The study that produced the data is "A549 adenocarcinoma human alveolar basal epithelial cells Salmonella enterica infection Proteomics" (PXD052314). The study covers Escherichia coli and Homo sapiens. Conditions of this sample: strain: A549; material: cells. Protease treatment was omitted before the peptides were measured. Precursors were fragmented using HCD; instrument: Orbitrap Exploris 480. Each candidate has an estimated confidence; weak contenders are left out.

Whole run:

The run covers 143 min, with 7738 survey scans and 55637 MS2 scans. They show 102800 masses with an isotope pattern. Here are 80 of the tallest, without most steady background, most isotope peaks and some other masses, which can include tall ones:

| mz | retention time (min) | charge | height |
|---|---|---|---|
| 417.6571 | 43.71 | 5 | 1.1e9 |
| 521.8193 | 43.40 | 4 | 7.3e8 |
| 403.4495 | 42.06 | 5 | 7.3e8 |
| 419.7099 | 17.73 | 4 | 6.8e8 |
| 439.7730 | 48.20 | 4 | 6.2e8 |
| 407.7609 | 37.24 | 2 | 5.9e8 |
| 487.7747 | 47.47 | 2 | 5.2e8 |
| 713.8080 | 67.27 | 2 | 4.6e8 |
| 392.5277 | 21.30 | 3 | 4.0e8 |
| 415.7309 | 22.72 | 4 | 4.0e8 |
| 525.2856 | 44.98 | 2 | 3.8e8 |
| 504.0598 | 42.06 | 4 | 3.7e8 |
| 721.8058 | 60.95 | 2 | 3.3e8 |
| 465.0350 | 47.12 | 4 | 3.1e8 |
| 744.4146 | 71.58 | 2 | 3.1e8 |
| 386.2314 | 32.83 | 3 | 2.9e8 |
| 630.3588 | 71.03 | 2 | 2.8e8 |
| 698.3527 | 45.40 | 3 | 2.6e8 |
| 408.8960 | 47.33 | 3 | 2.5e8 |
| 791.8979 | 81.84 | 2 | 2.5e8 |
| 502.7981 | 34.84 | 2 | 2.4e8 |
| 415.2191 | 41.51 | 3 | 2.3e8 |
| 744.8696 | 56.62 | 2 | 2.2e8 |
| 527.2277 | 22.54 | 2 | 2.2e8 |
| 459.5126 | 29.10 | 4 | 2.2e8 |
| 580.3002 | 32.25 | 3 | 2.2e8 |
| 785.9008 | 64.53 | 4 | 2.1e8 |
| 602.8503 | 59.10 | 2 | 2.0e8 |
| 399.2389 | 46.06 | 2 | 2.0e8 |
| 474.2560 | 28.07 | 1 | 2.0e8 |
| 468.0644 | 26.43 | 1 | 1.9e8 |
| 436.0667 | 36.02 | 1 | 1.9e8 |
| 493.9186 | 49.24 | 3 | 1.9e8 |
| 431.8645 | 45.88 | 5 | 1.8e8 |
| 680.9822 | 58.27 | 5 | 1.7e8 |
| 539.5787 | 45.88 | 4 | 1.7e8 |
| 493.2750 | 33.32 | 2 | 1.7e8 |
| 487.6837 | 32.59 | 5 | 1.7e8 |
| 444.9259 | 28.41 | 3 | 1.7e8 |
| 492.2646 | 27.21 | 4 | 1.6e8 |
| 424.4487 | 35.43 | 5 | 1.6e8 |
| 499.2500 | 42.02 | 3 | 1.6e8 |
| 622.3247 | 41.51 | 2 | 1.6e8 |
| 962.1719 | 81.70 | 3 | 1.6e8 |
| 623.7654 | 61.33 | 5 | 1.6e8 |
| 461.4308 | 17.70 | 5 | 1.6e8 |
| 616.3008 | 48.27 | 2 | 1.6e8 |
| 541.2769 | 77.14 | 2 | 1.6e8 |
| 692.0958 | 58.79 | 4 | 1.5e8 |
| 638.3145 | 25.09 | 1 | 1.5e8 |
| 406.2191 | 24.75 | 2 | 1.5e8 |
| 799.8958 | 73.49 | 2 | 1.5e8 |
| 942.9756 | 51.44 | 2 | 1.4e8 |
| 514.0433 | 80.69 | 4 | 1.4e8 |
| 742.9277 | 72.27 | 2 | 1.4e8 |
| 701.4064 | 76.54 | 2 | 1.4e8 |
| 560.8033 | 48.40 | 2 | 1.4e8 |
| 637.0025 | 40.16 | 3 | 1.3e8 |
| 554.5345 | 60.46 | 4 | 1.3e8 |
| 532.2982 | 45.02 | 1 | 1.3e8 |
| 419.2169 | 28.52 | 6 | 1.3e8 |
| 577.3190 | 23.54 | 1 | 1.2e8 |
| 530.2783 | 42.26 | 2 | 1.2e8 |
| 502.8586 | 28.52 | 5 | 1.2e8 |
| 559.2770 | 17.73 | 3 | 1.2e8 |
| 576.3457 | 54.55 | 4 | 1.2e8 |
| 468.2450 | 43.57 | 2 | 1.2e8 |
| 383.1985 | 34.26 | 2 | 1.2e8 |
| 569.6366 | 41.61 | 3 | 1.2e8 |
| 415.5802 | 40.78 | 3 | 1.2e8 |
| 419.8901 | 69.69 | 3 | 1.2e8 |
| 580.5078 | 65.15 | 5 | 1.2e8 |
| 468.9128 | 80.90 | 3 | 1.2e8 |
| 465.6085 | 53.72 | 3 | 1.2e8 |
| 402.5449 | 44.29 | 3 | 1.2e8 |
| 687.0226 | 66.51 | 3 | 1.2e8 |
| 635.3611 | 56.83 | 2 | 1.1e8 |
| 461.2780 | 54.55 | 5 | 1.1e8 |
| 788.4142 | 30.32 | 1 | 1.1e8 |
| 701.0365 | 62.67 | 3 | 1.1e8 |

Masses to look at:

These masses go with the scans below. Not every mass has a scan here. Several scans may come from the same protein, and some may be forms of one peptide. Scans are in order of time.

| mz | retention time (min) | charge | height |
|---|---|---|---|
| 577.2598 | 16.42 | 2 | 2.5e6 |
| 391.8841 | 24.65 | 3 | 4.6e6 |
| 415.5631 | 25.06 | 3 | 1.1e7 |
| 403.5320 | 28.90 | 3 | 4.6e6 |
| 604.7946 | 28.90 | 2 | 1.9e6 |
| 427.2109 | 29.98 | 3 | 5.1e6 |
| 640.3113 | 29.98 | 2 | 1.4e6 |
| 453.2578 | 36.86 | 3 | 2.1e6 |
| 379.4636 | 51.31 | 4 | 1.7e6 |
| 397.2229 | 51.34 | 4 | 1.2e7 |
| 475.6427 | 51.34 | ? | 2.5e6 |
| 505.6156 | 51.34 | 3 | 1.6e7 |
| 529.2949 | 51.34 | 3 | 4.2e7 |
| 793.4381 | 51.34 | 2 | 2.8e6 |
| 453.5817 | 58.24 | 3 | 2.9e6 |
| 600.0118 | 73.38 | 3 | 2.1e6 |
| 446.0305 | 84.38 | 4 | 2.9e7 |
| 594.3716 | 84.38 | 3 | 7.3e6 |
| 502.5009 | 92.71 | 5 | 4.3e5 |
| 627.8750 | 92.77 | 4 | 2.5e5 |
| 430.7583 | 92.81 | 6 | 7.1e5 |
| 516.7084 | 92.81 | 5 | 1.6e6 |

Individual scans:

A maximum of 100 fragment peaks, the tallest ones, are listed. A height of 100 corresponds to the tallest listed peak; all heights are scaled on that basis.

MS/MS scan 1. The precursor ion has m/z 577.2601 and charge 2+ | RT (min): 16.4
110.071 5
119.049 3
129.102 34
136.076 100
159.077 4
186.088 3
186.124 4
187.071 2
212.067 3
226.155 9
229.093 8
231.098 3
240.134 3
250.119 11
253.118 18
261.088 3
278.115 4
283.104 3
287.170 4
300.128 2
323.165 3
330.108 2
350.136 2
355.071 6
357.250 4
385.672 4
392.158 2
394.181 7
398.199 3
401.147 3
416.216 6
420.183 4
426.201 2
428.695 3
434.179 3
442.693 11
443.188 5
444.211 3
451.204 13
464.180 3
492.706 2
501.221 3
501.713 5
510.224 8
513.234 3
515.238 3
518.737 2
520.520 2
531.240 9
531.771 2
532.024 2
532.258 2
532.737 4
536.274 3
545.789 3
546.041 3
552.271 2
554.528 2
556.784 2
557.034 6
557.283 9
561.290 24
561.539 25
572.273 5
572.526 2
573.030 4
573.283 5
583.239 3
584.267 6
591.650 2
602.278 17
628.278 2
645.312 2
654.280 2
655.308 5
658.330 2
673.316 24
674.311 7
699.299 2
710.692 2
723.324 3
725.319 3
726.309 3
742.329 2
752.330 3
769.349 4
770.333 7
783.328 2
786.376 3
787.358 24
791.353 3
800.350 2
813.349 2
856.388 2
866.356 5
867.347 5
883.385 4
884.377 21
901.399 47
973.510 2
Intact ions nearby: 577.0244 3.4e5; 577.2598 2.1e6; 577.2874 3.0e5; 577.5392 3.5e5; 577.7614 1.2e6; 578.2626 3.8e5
Ions assigned: 253.12 [y2+], 867.35 [y8+], 159.08 [b2+], 287.17 [b3+], 416.22 [b4+], 531.24 [b5+], 602.28 [b6+], 673.32 [b7+], 787.36 [b8+], 394.18 [b8++], 901.40 [b9+], 451.20 [b9++], 532.74 [b10++], 350.14 [y3-NH3+], 464.18 [y4-NH3+], 398.20 [b4-H2O+], 513.23 [b5-H2O+], 584.27 [b6-H2O+], 655.31 [b7-H2O+], 769.35 [b8-H2O+], 770.33 [b8-NH3+], 385.67 [b8-NH3++], 883.39 [b9-H2O+], 884.38 [b9-NH3+], 442.69 [b9-NH3++], 186.09 [int. AN], 186.12 [int. GK], 187.07 [int. DA], 229.09 [int. NN], 250.12 [int. NY-CO], 278.12 [int. NY], 300.13 [int. ANN], 392.16 [int. NNY], 444.21 [int. KEDA], 136.08 [immonium Y]
Interpretation: TGKEDAANNYA
Reliability: firm

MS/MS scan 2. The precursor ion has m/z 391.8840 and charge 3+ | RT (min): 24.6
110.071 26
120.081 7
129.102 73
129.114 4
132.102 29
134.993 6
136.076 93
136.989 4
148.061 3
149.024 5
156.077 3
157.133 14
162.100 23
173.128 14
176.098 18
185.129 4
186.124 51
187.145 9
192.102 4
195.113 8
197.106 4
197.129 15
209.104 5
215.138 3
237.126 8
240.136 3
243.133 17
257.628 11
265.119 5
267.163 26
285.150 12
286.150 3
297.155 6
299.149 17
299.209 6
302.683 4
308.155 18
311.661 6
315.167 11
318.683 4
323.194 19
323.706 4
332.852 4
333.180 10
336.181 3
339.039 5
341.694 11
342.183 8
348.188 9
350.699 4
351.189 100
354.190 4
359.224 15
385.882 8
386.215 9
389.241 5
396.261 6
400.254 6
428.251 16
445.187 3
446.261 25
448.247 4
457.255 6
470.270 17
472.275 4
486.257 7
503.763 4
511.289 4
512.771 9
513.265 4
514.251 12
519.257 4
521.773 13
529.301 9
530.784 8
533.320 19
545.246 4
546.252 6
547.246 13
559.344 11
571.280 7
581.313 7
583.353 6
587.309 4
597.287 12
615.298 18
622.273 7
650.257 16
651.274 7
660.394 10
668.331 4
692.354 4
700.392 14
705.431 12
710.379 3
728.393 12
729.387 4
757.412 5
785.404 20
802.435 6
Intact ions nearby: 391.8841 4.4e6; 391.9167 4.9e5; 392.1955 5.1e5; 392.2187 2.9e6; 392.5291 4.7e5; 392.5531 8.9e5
Ions assigned: 132.10 [y1+], 389.24 [y3+], 446.26 [y4+], 559.34 [y5+], 660.39 [y6+], 351.19 [b3+], 176.10 [b3++], 514.25 [b4+], 257.63 [b4++], 615.30 [b5+], 308.16 [b5++], 728.39 [b6+], 785.40 [b7+], 457.26 [b8++], 521.77 [b9++], 243.13 [y2-H2O+], 428.25 [y4-H2O+], 197.11 [b2-NH3+], 333.18 [b3-H2O+], 597.29 [b5-H2O+], 299.15 [b5-H2O++], 710.38 [b6-H2O+], 448.25 [b8-H2O++], 512.77 [b9-H2O++], 513.27 [b9-NH3++], 129.11 [a1+], 323.19 [a3+], 486.26 [a4+], 587.31 [a5+], 700.39 [a6+], 757.41 [a7+], 385.88 [parent-H2O+++], 386.22 [parent-NH3+++], 186.12 [int. GK], 187.15 [int. TI-CO], 197.13 [int. TI-H2O], 215.14 [int. TI], 237.13 [int. YT-CO], 265.12 [int. YT], 297.16 [int. GKE-H2O], 299.21 [int. IGK], 315.17 [int. GKE], 400.25 [int. TIGK], 110.07 [immonium H], 136.08 [immonium Y]
Interpretation: RGHYTIGKEI
Reliability: firm

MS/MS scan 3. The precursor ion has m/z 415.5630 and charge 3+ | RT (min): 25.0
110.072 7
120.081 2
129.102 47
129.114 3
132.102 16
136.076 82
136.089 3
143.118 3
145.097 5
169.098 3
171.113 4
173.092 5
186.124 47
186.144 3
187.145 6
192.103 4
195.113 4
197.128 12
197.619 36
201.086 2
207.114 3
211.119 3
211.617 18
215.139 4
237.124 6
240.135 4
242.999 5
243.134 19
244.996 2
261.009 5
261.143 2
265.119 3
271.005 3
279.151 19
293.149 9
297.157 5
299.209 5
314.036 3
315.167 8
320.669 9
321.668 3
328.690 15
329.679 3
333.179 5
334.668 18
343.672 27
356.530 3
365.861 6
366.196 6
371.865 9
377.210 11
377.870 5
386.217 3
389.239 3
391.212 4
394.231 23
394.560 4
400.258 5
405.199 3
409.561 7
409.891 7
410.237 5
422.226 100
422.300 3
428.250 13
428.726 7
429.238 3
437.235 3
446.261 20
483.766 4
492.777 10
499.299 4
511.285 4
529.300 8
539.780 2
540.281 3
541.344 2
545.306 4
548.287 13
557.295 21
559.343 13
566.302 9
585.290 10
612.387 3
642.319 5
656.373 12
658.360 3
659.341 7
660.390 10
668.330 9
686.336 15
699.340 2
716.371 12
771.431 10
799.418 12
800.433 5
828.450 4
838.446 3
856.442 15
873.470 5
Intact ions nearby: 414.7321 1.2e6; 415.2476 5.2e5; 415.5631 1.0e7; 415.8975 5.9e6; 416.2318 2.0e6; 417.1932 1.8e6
Compared with scan 2, this peptide measures about 71.04 Da heavier. Shared peaks include scan 2's y1+, y3+, y4+, y5+ and y6+. Shifted by that mass, divided by the ion's charge: scan 2's b3+ to 422.23 (b4+ here), b3++ to 211.62 (b4++ here), b4+ to 585.29 (b5+ here), b4++ to 293.15 (b5++ here), b5+ to 686.34 (b6+ here).
Ions assigned: 132.10 [y1+], 261.14 [y2+], 389.24 [y3+], 446.26 [y4+], 559.34 [y5+], 660.39 [y6+], 422.23 [b4+], 211.62 [b4++], 585.29 [b5+], 293.15 [b5++], 686.34 [b6+], 343.67 [b6++], 799.42 [b7+], 856.44 [b8+], 428.73 [b8++], 492.78 [b9++], 557.30 [b10++], 243.13 [y2-H2O+], 428.25 [y4-H2O+], 429.24 [y4-NH3+], 211.12 [b2-NH3+], 405.20 [b4-NH3+], 668.33 [b6-H2O+], 334.67 [b6-H2O++], 391.21 [b7-H2O++], 483.77 [b9-H2O++], 548.29 [b10-H2O++], 394.23 [a4+], 771.43 [a7+], 828.45 [a8+], 409.56 [parent-H2O+++], 409.89 [parent-NH3+++], 143.12 [int. IG-CO], 171.11 [int. IG], 186.12 [int. GK], 187.15 [int. TI-CO], 197.13 [int. TI-H2O], 215.14 [int. TI], 237.12 [int. YT-CO], 265.12 [int. YT], 297.16 [int. GKE-H2O], 299.21 [int. IGK], 315.17 [int. GKE], 400.26 [int. TIGK], 110.07 [immonium H], 129.11 [immonium R], 136.08 [immonium Y]
Interpretation: ARGHYTIGKEI
Reliability: firm

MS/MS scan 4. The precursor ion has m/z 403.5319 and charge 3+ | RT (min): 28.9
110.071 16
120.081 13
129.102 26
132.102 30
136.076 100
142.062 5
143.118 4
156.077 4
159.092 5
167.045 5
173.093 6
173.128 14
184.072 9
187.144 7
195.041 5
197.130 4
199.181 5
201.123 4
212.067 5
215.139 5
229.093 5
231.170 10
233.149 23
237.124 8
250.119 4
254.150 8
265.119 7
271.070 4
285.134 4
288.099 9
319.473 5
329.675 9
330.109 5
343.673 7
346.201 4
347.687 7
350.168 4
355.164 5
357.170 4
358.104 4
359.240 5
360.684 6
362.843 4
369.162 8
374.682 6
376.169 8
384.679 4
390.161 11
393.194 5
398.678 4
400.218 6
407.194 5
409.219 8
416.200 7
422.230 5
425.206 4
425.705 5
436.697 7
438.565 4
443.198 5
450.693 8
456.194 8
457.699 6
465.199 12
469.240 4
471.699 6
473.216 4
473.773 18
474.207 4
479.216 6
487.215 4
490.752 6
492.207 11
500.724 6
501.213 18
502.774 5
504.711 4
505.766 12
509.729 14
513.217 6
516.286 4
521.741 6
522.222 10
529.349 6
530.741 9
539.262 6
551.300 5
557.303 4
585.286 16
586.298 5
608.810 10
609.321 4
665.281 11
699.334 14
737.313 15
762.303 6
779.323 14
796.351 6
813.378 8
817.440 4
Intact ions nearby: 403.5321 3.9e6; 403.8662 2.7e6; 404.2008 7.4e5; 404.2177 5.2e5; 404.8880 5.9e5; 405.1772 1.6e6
Ions assigned: 132.10 [y1+], 233.15 [y2+], 817.44 [y7+], 409.22 [y7++], 490.75 [y8++], 229.09 [b2+], 813.38 [b7+], 407.19 [b7++], 215.14 [y2-H2O+], 400.22 [y7-H2O++], 539.26 [y9-NH3++], 212.07 [b2-NH3+], 796.35 [b7-NH3+], 398.68 [b7-NH3++], 530.74 [b9-NH3++], 422.23 [int. ARGH], 110.07 [immonium H], 136.08 [immonium Y]
Interpretation: NNYARGHYTI
Reliability: firm

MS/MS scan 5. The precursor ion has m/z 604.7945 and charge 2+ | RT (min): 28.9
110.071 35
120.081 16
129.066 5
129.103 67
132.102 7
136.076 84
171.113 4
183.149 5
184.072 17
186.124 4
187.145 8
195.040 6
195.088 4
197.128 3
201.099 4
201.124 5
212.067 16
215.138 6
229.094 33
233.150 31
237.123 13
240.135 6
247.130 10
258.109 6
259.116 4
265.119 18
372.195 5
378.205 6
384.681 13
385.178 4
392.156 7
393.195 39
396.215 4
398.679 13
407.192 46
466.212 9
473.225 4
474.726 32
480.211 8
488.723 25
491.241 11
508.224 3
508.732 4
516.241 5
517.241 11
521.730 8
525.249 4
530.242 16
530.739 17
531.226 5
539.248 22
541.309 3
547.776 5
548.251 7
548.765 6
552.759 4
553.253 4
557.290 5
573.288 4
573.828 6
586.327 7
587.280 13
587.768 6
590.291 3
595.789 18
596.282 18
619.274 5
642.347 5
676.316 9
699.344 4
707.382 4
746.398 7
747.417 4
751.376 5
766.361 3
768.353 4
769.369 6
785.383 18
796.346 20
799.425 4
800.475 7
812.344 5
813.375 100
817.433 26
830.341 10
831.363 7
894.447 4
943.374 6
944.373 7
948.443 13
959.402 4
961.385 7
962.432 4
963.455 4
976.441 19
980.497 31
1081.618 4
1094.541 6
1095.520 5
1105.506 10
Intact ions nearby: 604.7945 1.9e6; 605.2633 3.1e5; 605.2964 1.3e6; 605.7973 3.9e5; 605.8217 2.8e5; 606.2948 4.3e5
The same neutral mass as scan 4, at another charge and at about the same time. Shared peaks include scan 4's b2+, b7+, b7++, y1+, y2+ and y7+.
Ions assigned: 132.10 [y1+], 233.15 [y2+], 396.22 [y3+], 590.29 [y5+], 746.40 [y6+], 817.43 [y7+], 980.50 [y8+], 1094.54 [y9+], 547.78 [y9++], 229.09 [b2+], 392.16 [b3+], 676.32 [b6+], 813.38 [b7+], 407.19 [b7++], 976.44 [b8+], 488.72 [b8++], 539.25 [b9++], 215.14 [y2-H2O+], 378.21 [y3-H2O+], 799.43 [y7-H2O+], 212.07 [b2-NH3+], 796.35 [b7-NH3+], 398.68 [b7-NH3++], 480.21 [b8-NH3++], 530.24 [b9-H2O++], 530.74 [b9-NH3++], 201.10 [a2+], 785.38 [a7+], 948.44 [a8+], 595.79 [parent-H2O++], 596.28 [parent-NH3++], 195.09 [int. GH], 237.12 [int. YT-CO], 265.12 [int. YT], 110.07 [immonium H], 136.08 [immonium Y]
Interpretation: NNYARGHYTI
Reliability: firm

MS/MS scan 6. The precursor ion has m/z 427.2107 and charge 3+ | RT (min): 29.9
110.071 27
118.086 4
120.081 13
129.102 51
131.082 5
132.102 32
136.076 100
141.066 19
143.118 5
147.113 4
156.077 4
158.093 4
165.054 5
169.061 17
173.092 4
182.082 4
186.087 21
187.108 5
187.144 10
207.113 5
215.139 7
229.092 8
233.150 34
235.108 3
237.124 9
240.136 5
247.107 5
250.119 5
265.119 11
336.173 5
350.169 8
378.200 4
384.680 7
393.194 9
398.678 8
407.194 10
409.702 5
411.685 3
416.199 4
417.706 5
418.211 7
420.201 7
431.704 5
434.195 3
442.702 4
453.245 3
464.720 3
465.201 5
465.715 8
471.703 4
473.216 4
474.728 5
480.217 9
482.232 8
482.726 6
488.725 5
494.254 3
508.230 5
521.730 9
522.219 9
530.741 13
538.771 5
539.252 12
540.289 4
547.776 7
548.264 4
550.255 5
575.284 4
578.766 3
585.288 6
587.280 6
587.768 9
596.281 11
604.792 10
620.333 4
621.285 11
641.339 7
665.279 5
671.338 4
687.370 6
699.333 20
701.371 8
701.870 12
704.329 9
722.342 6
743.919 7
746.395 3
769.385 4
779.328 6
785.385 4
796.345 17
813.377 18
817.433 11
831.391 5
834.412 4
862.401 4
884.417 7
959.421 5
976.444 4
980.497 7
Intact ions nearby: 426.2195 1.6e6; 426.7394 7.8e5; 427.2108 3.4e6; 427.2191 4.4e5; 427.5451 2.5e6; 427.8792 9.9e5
Against scan 5, the neutral mass is about 71.04 Da heavier. Recurring here: scan 5's y1+, y2+, y6+, y7+, y8+ and y9++. Shifted by that mass: that scan's b7+ to 884.42 (b8+ here).
Ions assigned: 132.10 [y1+], 233.15 [y2+], 746.40 [y6+], 817.43 [y7+], 980.50 [y8+], 547.78 [y9++], 604.79 [y10++], 186.09 [b2+], 884.42 [b8+], 215.14 [y2-H2O+], 378.20 [y3-H2O+], 538.77 [y9-H2O++], 596.28 [y10-NH3++], 169.06 [b2-NH3+], 434.20 [b8-NH3++], 158.09 [a2+], 110.07 [immonium H], 136.08 [immonium Y]
Interpretation: ANNYARGHYTI
Reliability: firm

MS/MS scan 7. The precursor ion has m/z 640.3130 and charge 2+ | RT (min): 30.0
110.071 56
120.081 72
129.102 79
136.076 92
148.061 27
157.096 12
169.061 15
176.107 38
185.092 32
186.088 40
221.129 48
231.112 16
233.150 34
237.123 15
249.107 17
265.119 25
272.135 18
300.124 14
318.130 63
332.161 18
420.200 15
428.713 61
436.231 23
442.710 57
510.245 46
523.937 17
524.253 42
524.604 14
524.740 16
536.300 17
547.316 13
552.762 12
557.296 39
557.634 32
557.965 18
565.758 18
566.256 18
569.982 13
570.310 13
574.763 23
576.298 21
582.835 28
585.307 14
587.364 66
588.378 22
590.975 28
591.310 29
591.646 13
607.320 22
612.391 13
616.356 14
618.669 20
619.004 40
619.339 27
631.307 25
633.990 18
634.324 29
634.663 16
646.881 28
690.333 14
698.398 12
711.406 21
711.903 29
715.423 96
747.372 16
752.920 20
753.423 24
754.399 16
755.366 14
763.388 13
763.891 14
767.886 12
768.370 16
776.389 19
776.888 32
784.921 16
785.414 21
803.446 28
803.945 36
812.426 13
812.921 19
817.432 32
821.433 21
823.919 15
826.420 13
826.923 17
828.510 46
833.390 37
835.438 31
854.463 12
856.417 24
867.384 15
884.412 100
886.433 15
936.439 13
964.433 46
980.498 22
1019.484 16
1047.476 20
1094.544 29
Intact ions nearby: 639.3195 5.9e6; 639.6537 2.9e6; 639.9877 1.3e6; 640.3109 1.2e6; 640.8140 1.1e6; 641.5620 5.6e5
The same neutral mass as scan 6, in a different charge state and at about the same time. Recurring here: scan 6's b2+, b8+, y2+, y7+ and y8+.
Ions assigned: 233.15 [y2+], 817.43 [y7+], 980.50 [y8+], 1094.54 [y9+], 186.09 [b2+], 690.33 [b6+], 884.41 [b8+], 442.71 [b8++], 1047.48 [b9+], 574.76 [b10++], 169.06 [b2-NH3+], 867.38 [b8-NH3+], 565.76 [b10-H2O++], 566.26 [b10-NH3++], 272.14 [a3+], 856.42 [a8+], 1019.48 [a9+], 631.31 [parent-H2O++], 110.07 [immonium H], 136.08 [immonium Y]
Interpretation: ANNYARGHYTI
Reliability: firm

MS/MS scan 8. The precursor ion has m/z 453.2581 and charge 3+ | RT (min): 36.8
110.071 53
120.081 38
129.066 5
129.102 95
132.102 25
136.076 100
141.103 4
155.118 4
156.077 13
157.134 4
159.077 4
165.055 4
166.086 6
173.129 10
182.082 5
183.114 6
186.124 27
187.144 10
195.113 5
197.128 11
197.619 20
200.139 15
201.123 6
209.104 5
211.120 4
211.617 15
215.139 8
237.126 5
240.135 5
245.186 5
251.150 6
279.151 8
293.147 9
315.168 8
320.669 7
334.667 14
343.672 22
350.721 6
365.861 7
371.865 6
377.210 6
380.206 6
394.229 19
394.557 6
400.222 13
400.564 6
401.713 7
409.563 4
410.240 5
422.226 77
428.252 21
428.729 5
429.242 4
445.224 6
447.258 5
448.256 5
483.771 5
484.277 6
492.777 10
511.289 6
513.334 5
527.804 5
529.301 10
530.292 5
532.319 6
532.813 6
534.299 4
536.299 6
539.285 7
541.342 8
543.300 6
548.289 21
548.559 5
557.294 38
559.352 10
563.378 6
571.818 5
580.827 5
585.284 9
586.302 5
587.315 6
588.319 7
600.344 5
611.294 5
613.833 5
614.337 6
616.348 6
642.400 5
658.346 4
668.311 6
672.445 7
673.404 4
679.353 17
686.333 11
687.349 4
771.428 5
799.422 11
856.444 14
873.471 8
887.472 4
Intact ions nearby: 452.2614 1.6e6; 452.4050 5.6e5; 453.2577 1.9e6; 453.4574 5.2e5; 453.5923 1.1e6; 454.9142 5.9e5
Compared with scan 3, this peptide measures about 113.09 Da heavier. Shared peaks include scan 3's b6+, b6++, b7+, b8+, b8++, b9++, b10++ and y1+. Shifted by that mass: scan 3's y4+ to 559.35 (y5+ here).
Ions assigned: 132.10 [y1+], 245.19 [y2+], 559.35 [y5+], 422.23 [b4+], 211.62 [b4++], 585.28 [b5+], 293.15 [b5++], 686.33 [b6+], 343.67 [b6++], 799.42 [b7+], 400.22 [b7++], 856.44 [b8+], 428.73 [b8++], 492.78 [b9++], 557.29 [b10++], 613.83 [b11++], 541.34 [y5-H2O+], 211.12 [b2-NH3+], 334.67 [b6-H2O++], 483.77 [b9-H2O++], 548.29 [b10-H2O++], 394.23 [a4+], 658.35 [a6+], 771.43 [a7+], 447.26 [parent-H2O+++], 186.12 [int. GK], 187.14 [int. TI-CO], 197.13 [int. TI-H2O], 215.14 [int. TI], 315.17 [int. GKE], 428.25 [int. IGKE], 110.07 [immonium H], 136.08 [immonium Y], 484.28 [b9-H2O++ isotope], 614.34 [b11++ isotope]
Interpretation: ARGHYTIGKEII
Reliability: firm

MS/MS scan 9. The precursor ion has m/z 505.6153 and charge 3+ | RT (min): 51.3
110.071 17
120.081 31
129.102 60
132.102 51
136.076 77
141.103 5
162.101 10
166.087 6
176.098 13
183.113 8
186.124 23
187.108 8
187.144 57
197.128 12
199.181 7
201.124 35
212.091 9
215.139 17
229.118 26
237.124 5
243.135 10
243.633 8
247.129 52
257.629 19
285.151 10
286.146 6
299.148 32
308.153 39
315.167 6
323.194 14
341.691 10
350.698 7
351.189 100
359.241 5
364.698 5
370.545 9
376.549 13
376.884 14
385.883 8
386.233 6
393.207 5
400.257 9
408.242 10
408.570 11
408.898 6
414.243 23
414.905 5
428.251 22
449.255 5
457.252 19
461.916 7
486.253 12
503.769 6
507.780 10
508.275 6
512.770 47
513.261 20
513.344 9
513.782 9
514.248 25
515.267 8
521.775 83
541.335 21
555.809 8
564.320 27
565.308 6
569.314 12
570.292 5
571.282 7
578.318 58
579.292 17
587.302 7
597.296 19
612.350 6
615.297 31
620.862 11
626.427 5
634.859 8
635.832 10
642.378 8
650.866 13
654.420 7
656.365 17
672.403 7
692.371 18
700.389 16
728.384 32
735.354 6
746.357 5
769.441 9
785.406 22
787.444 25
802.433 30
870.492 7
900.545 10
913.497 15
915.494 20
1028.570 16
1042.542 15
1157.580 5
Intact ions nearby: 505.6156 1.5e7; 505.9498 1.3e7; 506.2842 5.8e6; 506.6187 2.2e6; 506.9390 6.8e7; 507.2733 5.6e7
Compared with scan 2, the neutral mass is about 341.19 Da heavier. The peaks in common include that scan's b4++, b5+, b5++, b6+, b7+, b8++, b9++ and y1+. Moved by the same mass: that scan's y5+ to 900.55 (y8+ here).
Ions assigned: 132.10 [y1+], 247.13 [y2+], 900.55 [y8+], 351.19 [b3+], 176.10 [b3++], 514.25 [b4+], 257.63 [b4++], 615.30 [b5+], 308.15 [b5++], 728.38 [b6+], 364.70 [b6++], 785.41 [b7+], 393.21 [b7++], 913.50 [b8+], 457.25 [b8++], 1042.54 [b9+], 521.78 [b9++], 578.32 [b10++], 634.86 [b11++], 692.37 [b12++], 229.12 [y2-H2O+], 769.44 [y7-H2O+], 597.30 [b5-H2O+], 299.15 [b5-H2O++], 512.77 [b9-H2O++], 513.26 [b9-NH3++], 569.31 [b10-H2O++], 323.19 [a3+], 486.25 [a4+], 587.30 [a5+], 700.39 [a6+], 186.12 [int. GK], 187.14 [int. TI-CO], 197.13 [int. TI-H2O], 215.14 [int. TI], 243.14 [int. EI], 315.17 [int. GKE], 400.26 [int. TIGK], 428.25 [int. IGKE], 110.07 [immonium H], 136.08 [immonium Y]
Interpretation: RGHYTIGKEIIDL
Reliability: firm

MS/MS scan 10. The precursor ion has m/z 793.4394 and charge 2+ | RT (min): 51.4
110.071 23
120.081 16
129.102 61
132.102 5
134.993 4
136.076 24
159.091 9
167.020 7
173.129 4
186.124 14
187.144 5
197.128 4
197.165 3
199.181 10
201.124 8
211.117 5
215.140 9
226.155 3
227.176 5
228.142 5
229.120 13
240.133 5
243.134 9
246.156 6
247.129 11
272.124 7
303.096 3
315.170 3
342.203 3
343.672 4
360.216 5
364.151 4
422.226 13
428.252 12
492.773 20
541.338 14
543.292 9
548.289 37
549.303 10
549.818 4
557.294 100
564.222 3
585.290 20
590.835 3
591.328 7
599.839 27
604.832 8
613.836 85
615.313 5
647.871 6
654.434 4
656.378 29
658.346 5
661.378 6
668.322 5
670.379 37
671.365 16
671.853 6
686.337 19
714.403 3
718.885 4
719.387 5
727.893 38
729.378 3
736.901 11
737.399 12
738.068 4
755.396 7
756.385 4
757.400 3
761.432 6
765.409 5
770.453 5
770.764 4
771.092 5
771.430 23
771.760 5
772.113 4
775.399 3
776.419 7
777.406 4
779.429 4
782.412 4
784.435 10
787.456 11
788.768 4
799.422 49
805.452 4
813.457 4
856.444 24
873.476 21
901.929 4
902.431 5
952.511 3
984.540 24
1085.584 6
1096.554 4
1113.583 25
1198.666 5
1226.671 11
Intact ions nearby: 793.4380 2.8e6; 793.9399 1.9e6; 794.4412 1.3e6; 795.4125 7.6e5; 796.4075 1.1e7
Compared with scan 9, the neutral mass is about 71.04 Da heavier. Shared peaks include that scan's y1+ and y2+. Moved by the same mass: that scan's b3+ to 422.23 (b4+ here), b4+ to 585.29 (b5+ here), b5+ to 686.34 (b6+ here), b6+ to 799.42 (b7+ here), b7+ to 856.44 (b8+ here).
Ions assigned: 132.10 [y1+], 247.13 [y2+], 360.22 [y3+], 787.46 [y7+], 422.23 [b4+], 585.29 [b5+], 686.34 [b6+], 799.42 [b7+], 856.44 [b8+], 984.54 [b9+], 492.77 [b9++], 1113.58 [b10+], 557.29 [b10++], 1226.67 [b11+], 613.84 [b11++], 670.38 [b12++], 727.89 [b13++], 229.12 [y2-H2O+], 342.20 [y3-H2O+], 211.12 [b2-NH3+], 668.32 [b6-H2O+], 1096.55 [b10-NH3+], 548.29 [b10-H2O++], 604.83 [b11-H2O++], 661.38 [b12-H2O++], 718.89 [b13-H2O++], 658.35 [a6+], 771.43 [a7+], 1085.58 [a10+], 1198.67 [a11+], 784.44 [parent-H2O++], 186.12 [int. GK], 187.14 [int. TI-CO], 197.13 [int. TI-H2O], 199.18 [int. II-CO], 215.14 [int. TI], 227.18 [int. II], 243.13 [int. EI], 428.25 [int. IGKE], 110.07 [immonium H], 136.08 [immonium Y], 719.39 [b13-H2O++ isotope]
Interpretation: ARGHYTIGKEIIDL
Reliability: firm

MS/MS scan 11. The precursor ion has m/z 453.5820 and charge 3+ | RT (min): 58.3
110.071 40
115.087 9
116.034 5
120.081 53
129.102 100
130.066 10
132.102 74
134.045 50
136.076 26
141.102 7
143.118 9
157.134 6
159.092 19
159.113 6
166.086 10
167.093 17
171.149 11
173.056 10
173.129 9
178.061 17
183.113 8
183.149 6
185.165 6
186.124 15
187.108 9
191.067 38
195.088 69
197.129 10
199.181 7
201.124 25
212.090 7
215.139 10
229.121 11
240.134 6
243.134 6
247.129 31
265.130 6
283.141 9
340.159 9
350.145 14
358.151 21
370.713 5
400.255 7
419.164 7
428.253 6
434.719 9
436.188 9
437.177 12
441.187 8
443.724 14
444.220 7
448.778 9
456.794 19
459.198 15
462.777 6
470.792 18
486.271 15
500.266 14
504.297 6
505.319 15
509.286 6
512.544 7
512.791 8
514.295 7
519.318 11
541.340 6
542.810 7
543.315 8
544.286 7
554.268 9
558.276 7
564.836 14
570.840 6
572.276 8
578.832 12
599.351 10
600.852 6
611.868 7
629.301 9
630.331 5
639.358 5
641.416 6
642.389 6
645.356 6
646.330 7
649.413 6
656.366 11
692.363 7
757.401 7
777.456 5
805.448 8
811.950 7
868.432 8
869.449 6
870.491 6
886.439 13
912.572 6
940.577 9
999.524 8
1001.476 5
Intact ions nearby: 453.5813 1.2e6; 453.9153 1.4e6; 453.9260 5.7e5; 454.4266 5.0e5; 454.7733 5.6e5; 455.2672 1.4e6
Compared with scan 9, the neutral mass is about 156.10 Da lighter. Recurring here: that scan's y1+ and y2+. Shifted by that mass: scan 9's b3+ to 195.09 (b2+ here), b4+ to 358.15 (b3+ here), b5+ to 459.20 (b4+ here), b6+ to 572.28 (b5+ here), b7+ to 629.30 (b6+ here).
Ions assigned: 132.10 [y1+], 247.13 [y2+], 195.09 [b2+], 358.15 [b3+], 459.20 [b4+], 572.28 [b5+], 629.30 [b6+], 757.40 [b7+], 886.44 [b8+], 443.72 [b8++], 999.52 [b9+], 500.27 [b9++], 229.12 [y2-H2O+], 441.19 [b4-H2O+], 554.27 [b5-H2O+], 868.43 [b8-H2O+], 434.72 [b8-H2O++], 167.09 [a2+], 544.29 [a5+], 400.26 [int. TIGK], 428.25 [int. IGKE], 110.07 [immonium H], 136.08 [immonium Y]
Interpretation: GHYTIGKEIIDL
Reliability: firm

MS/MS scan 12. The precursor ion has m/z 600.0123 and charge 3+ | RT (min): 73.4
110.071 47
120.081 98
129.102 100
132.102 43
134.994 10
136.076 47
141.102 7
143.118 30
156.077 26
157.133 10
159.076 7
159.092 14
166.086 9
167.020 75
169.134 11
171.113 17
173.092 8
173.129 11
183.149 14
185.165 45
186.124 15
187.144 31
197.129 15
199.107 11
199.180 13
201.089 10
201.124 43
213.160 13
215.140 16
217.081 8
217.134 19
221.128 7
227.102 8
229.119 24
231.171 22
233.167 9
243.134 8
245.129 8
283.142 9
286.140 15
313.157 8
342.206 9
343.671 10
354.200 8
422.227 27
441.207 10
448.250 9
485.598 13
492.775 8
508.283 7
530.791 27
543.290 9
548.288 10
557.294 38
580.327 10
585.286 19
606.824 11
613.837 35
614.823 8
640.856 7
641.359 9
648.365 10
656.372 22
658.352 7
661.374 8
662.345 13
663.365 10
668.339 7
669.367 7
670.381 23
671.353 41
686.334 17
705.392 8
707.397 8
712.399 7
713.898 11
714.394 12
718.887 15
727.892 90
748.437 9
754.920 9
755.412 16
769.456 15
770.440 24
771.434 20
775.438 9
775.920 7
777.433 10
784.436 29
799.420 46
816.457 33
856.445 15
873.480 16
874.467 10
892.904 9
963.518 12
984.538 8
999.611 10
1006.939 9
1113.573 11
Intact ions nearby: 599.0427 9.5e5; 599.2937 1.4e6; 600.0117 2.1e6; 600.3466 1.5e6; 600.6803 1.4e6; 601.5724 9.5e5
Against scan 10, the neutral mass is about 212.15 Da heavier. Shared peaks include that scan's b9+, b9++, b10+, b10++, b11++, b12++, b13++ and y1+. Moved by the same mass: that scan's y7+ to 999.61 (y9+ here).
Ions assigned: 132.10 [y1+], 231.17 [y2+], 999.61 [y9+], 422.23 [b4+], 585.29 [b5+], 686.33 [b6+], 343.67 [b6++], 799.42 [b7+], 856.45 [b8+], 984.54 [b9+], 492.78 [b9++], 1113.57 [b10+], 557.29 [b10++], 613.84 [b11++], 670.38 [b12++], 727.89 [b13++], 784.44 [b14++], 213.16 [y2-H2O+], 748.44 [y13-H2O++], 777.43 [y14-NH3++], 548.29 [b10-H2O++], 661.37 [b12-H2O++], 718.89 [b13-H2O++], 775.44 [b14-H2O++], 775.92 [b14-NH3++], 110.07 [immonium H], 136.08 [immonium Y]
Interpretation: ARGHYTIGKEIIDLVL
Reliability: firm

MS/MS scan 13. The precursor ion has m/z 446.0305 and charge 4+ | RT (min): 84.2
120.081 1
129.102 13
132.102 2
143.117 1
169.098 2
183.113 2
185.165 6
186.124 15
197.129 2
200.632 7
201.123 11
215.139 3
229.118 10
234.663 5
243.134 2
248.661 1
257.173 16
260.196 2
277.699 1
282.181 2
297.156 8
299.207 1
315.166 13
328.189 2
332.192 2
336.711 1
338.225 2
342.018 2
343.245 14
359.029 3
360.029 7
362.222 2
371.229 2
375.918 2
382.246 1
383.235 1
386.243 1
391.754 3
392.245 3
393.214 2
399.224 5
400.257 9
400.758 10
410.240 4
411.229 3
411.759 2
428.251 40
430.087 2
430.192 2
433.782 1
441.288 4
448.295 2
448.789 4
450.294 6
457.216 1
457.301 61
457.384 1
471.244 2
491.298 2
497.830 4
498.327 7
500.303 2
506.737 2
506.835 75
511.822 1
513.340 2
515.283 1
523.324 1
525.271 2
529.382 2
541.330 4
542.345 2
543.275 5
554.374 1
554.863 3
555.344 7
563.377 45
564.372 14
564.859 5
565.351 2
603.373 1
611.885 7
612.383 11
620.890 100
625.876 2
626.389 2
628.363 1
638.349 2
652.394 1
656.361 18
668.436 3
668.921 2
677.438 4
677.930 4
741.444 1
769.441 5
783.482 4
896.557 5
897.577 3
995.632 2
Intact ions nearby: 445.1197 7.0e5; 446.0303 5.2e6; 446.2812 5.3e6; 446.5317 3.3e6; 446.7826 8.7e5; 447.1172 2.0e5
Ions assigned: 132.10 [y1+], 260.20 [y2+], 529.38 [y4+], 343.25 [y5++], 400.76 [y6++], 457.30 [y7++], 506.84 [y8++], 338.23 [y8+++], 563.38 [y9++], 375.92 [y9+++], 620.89 [y10++], 677.44 [y11++], 186.12 [b2+], 315.17 [b3+], 428.25 [b4+], 541.33 [b5+], 656.36 [b6+], 769.44 [b7+], 491.30 [b9++], 783.48 [y6-NH3+], 391.75 [y6-H2O++], 392.25 [y6-NH3++], 448.30 [y7-H2O++], 448.79 [y7-NH3++], 995.63 [y8-NH3+], 497.83 [y8-H2O++], 554.37 [y9-H2O++], 554.86 [y9-NH3++], 611.89 [y10-H2O++], 612.38 [y10-NH3++], 668.92 [y11-NH3++], 169.10 [b2-NH3+], 297.16 [b3-H2O+], 410.24 [b4-H2O+], 523.32 [b5-H2O+], 638.35 [b6-H2O+], 400.26 [a4+], 513.34 [a5+], 628.36 [a6+], 201.12 [int. ID-CO], 215.14 [int. EI-CO], 229.12 [int. ID], 243.13 [int. EI], 328.19 [int. DLV], 371.23 [int. KEI], 471.24 [int. EIID]
Interpretation: GKEIIDLVLDRIRKL
Reliability: firm

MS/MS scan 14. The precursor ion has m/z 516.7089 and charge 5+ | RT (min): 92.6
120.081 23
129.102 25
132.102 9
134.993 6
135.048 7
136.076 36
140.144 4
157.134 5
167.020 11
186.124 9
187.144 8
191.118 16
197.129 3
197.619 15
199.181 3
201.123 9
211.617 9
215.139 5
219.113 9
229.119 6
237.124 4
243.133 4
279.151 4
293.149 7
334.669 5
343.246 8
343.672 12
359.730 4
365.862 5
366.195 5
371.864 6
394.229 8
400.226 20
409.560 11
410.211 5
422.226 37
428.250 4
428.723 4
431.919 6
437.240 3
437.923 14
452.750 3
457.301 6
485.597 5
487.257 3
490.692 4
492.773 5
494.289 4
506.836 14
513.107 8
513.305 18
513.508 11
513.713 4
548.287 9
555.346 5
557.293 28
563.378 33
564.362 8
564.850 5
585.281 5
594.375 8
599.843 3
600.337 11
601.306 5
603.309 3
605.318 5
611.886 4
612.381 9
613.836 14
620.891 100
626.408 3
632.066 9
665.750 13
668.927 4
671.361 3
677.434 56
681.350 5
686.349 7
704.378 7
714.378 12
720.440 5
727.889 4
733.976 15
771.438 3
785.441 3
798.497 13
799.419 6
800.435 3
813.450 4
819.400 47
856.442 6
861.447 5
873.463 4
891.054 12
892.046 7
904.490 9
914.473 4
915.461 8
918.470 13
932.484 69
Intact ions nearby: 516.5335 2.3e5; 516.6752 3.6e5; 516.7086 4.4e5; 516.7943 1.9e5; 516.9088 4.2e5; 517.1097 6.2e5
Relative to scan 12, the neutral mass is about 781.49 Da heavier. Recurring here: that scan's b6++, b7+, b8+, b9++, b10++, b11++, b13++ and y1+.
Ions assigned: 132.10 [y1+], 343.25 [y5++], 457.30 [y7++], 506.84 [y8++], 563.38 [y9++], 620.89 [y10++], 677.43 [y11++], 733.98 [y12++], 798.50 [y13++], 891.05 [y15++], 594.38 [y15+++], 632.07 [y16+++], 665.75 [y17+++], 422.23 [b4+], 211.62 [b4++], 293.15 [b5++], 343.67 [b6++], 799.42 [b7+], 856.44 [b8+], 428.72 [b8++], 492.77 [b9++], 557.29 [b10++], 371.86 [b10+++], 613.84 [b11++], 409.56 [b11+++], 727.89 [b13++], 485.60 [b13+++], 611.89 [y10-H2O++], 612.38 [y10-NH3++], 334.67 [b6-H2O++], 548.29 [b10-H2O++], 605.32 [b11-NH3++], 394.23 [a4+], 513.11 [parent-H2O^5], 513.31 [parent-NH3^5], 186.12 [int. GK], 187.14 [int. TI-CO], 197.13 [int. TI-H2O], 201.12 [int. ID-CO], 215.14 [int. TI], 229.12 [int. ID], 243.13 [int. EI], 428.25 [int. IGKE], 136.08 [immonium Y], 513.51 [parent-NH3^5 isotope], 513.71 [parent-NH3^5 2nd isotope]
Interpretation: ARGHYTIGKEIIDLVLDRIRKL
Reliability: firm

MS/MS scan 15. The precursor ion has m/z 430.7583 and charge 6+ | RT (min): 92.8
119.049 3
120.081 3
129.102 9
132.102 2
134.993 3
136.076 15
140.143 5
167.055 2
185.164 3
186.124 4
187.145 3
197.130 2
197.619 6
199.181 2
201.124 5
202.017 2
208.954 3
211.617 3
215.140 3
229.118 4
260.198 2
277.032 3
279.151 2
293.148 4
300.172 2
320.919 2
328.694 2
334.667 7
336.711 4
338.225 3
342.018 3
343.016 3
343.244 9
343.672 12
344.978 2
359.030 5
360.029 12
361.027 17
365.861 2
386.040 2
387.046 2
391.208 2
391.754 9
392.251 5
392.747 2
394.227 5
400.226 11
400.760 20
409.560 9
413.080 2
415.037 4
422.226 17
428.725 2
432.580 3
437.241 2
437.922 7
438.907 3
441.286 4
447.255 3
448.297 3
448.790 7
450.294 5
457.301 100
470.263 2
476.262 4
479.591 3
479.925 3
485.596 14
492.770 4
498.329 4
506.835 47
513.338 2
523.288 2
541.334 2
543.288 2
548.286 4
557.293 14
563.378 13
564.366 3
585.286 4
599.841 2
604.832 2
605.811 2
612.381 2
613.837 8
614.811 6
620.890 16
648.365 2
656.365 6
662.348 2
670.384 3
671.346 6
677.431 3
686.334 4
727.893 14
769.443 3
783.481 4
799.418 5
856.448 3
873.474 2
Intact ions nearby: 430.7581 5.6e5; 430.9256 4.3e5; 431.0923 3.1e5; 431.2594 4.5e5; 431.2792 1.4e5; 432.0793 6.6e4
Same neutral mass as scan 14, at another charge and at about the same time. Shared peaks include scan 14's b13+++, y1+, y5++, y7++, y8++, y9++, y10++ and y11++.
Ions assigned: 132.10 [y1+], 260.20 [y2+], 343.24 [y5++], 400.76 [y6++], 457.30 [y7++], 506.84 [y8++], 338.23 [y8+++], 563.38 [y9++], 620.89 [y10++], 677.43 [y11++], 422.23 [b4+], 211.62 [b4++], 585.29 [b5+], 293.15 [b5++], 686.33 [b6+], 343.67 [b6++], 799.42 [b7+], 856.45 [b8+], 428.73 [b8++], 492.77 [b9++], 557.29 [b10++], 613.84 [b11++], 409.56 [b11+++], 670.38 [b12++], 447.26 [b12+++], 727.89 [b13++], 485.60 [b13+++], 523.29 [b14+++], 783.48 [y6-NH3+], 391.75 [y6-H2O++], 392.25 [y6-NH3++], 448.30 [y7-H2O++], 448.79 [y7-NH3++], 498.33 [y8-NH3++], 612.38 [y10-NH3++], 334.67 [b6-H2O++], 391.21 [b7-H2O++], 548.29 [b10-H2O++], 604.83 [b11-H2O++], 186.12 [int. GK], 187.15 [int. TI-CO], 197.13 [int. TI-H2O], 201.12 [int. ID-CO], 215.14 [int. TI], 229.12 [int. ID], 136.08 [immonium Y]
Interpretation: ARGHYTIGKEIIDLVLDRIRKL
Reliability: firm

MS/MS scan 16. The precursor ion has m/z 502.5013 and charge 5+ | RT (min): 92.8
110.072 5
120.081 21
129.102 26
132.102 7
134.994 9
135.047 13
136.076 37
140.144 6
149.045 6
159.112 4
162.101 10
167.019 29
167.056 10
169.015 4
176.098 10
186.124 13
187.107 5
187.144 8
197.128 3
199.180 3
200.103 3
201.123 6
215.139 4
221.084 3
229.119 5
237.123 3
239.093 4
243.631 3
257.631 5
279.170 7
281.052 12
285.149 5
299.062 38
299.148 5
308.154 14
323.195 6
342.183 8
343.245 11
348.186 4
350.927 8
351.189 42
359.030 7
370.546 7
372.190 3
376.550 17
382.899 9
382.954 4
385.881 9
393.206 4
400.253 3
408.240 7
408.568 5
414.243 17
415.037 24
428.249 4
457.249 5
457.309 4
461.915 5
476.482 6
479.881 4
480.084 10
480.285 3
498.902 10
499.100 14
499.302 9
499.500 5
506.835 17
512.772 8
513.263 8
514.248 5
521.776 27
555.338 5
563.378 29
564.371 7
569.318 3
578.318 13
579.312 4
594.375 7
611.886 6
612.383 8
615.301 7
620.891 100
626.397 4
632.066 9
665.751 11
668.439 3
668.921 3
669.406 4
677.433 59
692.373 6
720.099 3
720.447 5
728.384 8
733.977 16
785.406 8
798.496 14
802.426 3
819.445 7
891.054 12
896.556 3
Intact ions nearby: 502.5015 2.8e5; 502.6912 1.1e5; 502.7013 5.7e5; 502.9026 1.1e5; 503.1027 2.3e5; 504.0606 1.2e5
Against scan 15, this peptide measures about 71.04 Da lighter. The peaks in common include that scan's y1+, y5++, y8++, y9++, y10++ and y11++. Shifted by that mass, divided by the ion's charge: that scan's b4+ to 351.19 (b3+ here), b4++ to 176.10 (b3++ here), b5+ to 514.25 (b4+ here), b5++ to 257.63 (b4++ here), b6+ to 615.30 (b5+ here).
Ions assigned: 132.10 [y1+], 343.25 [y5++], 506.84 [y8++], 563.38 [y9++], 620.89 [y10++], 677.43 [y11++], 733.98 [y12++], 798.50 [y13++], 891.05 [y15++], 594.38 [y15+++], 632.07 [y16+++], 665.75 [y17+++], 720.10 [y18+++], 351.19 [b3+], 176.10 [b3++], 514.25 [b4+], 257.63 [b4++], 615.30 [b5+], 308.15 [b5++], 728.38 [b6+], 785.41 [b7+], 393.21 [b7++], 521.78 [b9++], 348.19 [b9+++], 578.32 [b10++], 385.88 [b10+++], 692.37 [b12++], 461.92 [b12+++], 611.89 [y10-H2O++], 612.38 [y10-NH3++], 668.92 [y11-NH3++], 299.15 [b5-H2O++], 512.77 [b9-H2O++], 513.26 [b9-NH3++], 569.32 [b10-H2O++], 323.20 [a3+], 498.90 [parent-H2O^5], 499.10 [parent-NH3^5], 186.12 [int. GK], 187.14 [int. TI-CO], 197.13 [int. TI-H2O], 201.12 [int. ID-CO], 215.14 [int. TI], 229.12 [int. ID], 400.25 [int. TIGK], 428.25 [int. IGKE], 110.07 [immonium H], 136.08 [immonium Y], 499.30 [parent-NH3^5 isotope], 499.50 [parent-NH3^5 2nd isotope]
Interpretation: RGHYTIGKEIIDLVLDRIRKL
Reliability: firm

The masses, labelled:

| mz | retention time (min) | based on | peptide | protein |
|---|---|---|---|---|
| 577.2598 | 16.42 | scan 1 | TGKEDAANNYA | TUBA1B (or a close relative) |
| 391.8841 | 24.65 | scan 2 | RGHYTIGKEI | TUBA1B (or a close relative) |
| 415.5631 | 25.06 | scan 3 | ARGHYTIGKEI | TUBA1B (or a close relative) |
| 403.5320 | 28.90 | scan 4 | NNYARGHYTI | TUBA1B (or a close relative) |
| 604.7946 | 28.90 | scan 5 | NNYARGHYTI | TUBA1B (or a close relative) |
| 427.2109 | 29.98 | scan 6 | ANNYARGHYTI | TUBA1B (or a close relative) |
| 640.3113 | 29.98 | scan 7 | ANNYARGHYTI | TUBA1B (or a close relative) |
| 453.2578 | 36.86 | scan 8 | ARGHYTIGKEII | TUBA1B (or a close relative) |
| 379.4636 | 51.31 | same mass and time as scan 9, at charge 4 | RGHYTIGKEIIDL | TUBA1B (or a close relative) |
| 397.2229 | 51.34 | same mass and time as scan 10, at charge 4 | ARGHYTIGKEIIDL | TUBA1B (or a close relative) |
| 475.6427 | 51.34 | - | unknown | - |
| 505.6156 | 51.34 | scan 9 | RGHYTIGKEIIDL | TUBA1B (or a close relative) |
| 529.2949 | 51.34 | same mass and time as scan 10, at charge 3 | ARGHYTIGKEIIDL | TUBA1B (or a close relative) |
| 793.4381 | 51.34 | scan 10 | ARGHYTIGKEIIDL | TUBA1B (or a close relative) |
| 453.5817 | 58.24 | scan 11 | GHYTIGKEIIDL | TUBA1B (or a close relative) |
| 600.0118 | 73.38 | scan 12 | ARGHYTIGKEIIDLVL | TUBA1B (or a close relative) |
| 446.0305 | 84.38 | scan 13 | GKEIIDLVLDRIRKL | TUBA1B (or a close relative) |
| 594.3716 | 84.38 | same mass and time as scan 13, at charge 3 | GKEIIDLVLDRIRKL | TUBA1B (or a close relative) |
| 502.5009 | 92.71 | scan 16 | RGHYTIGKEIIDLVLDRIRKL | TUBA1B (or a close relative) |
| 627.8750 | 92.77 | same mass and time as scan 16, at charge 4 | RGHYTIGKEIIDLVLDRIRKL | TUBA1B (or a close relative) |
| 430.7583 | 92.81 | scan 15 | ARGHYTIGKEIIDLVLDRIRKL | TUBA1B (or a close relative) |
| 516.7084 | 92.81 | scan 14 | ARGHYTIGKEIIDLVLDRIRKL | TUBA1B (or a close relative) |

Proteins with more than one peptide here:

- Scans 1, 2, 3, 4, 5, 6, 7, 8, 9, 10, 11, 12, 13, 14, 15 and 16: 13 peptides of Tubulin alpha-1B chain (TUBA1B, P68363). These scans cover residues 94-125 of its 451 residues. Each could also come from a close relative.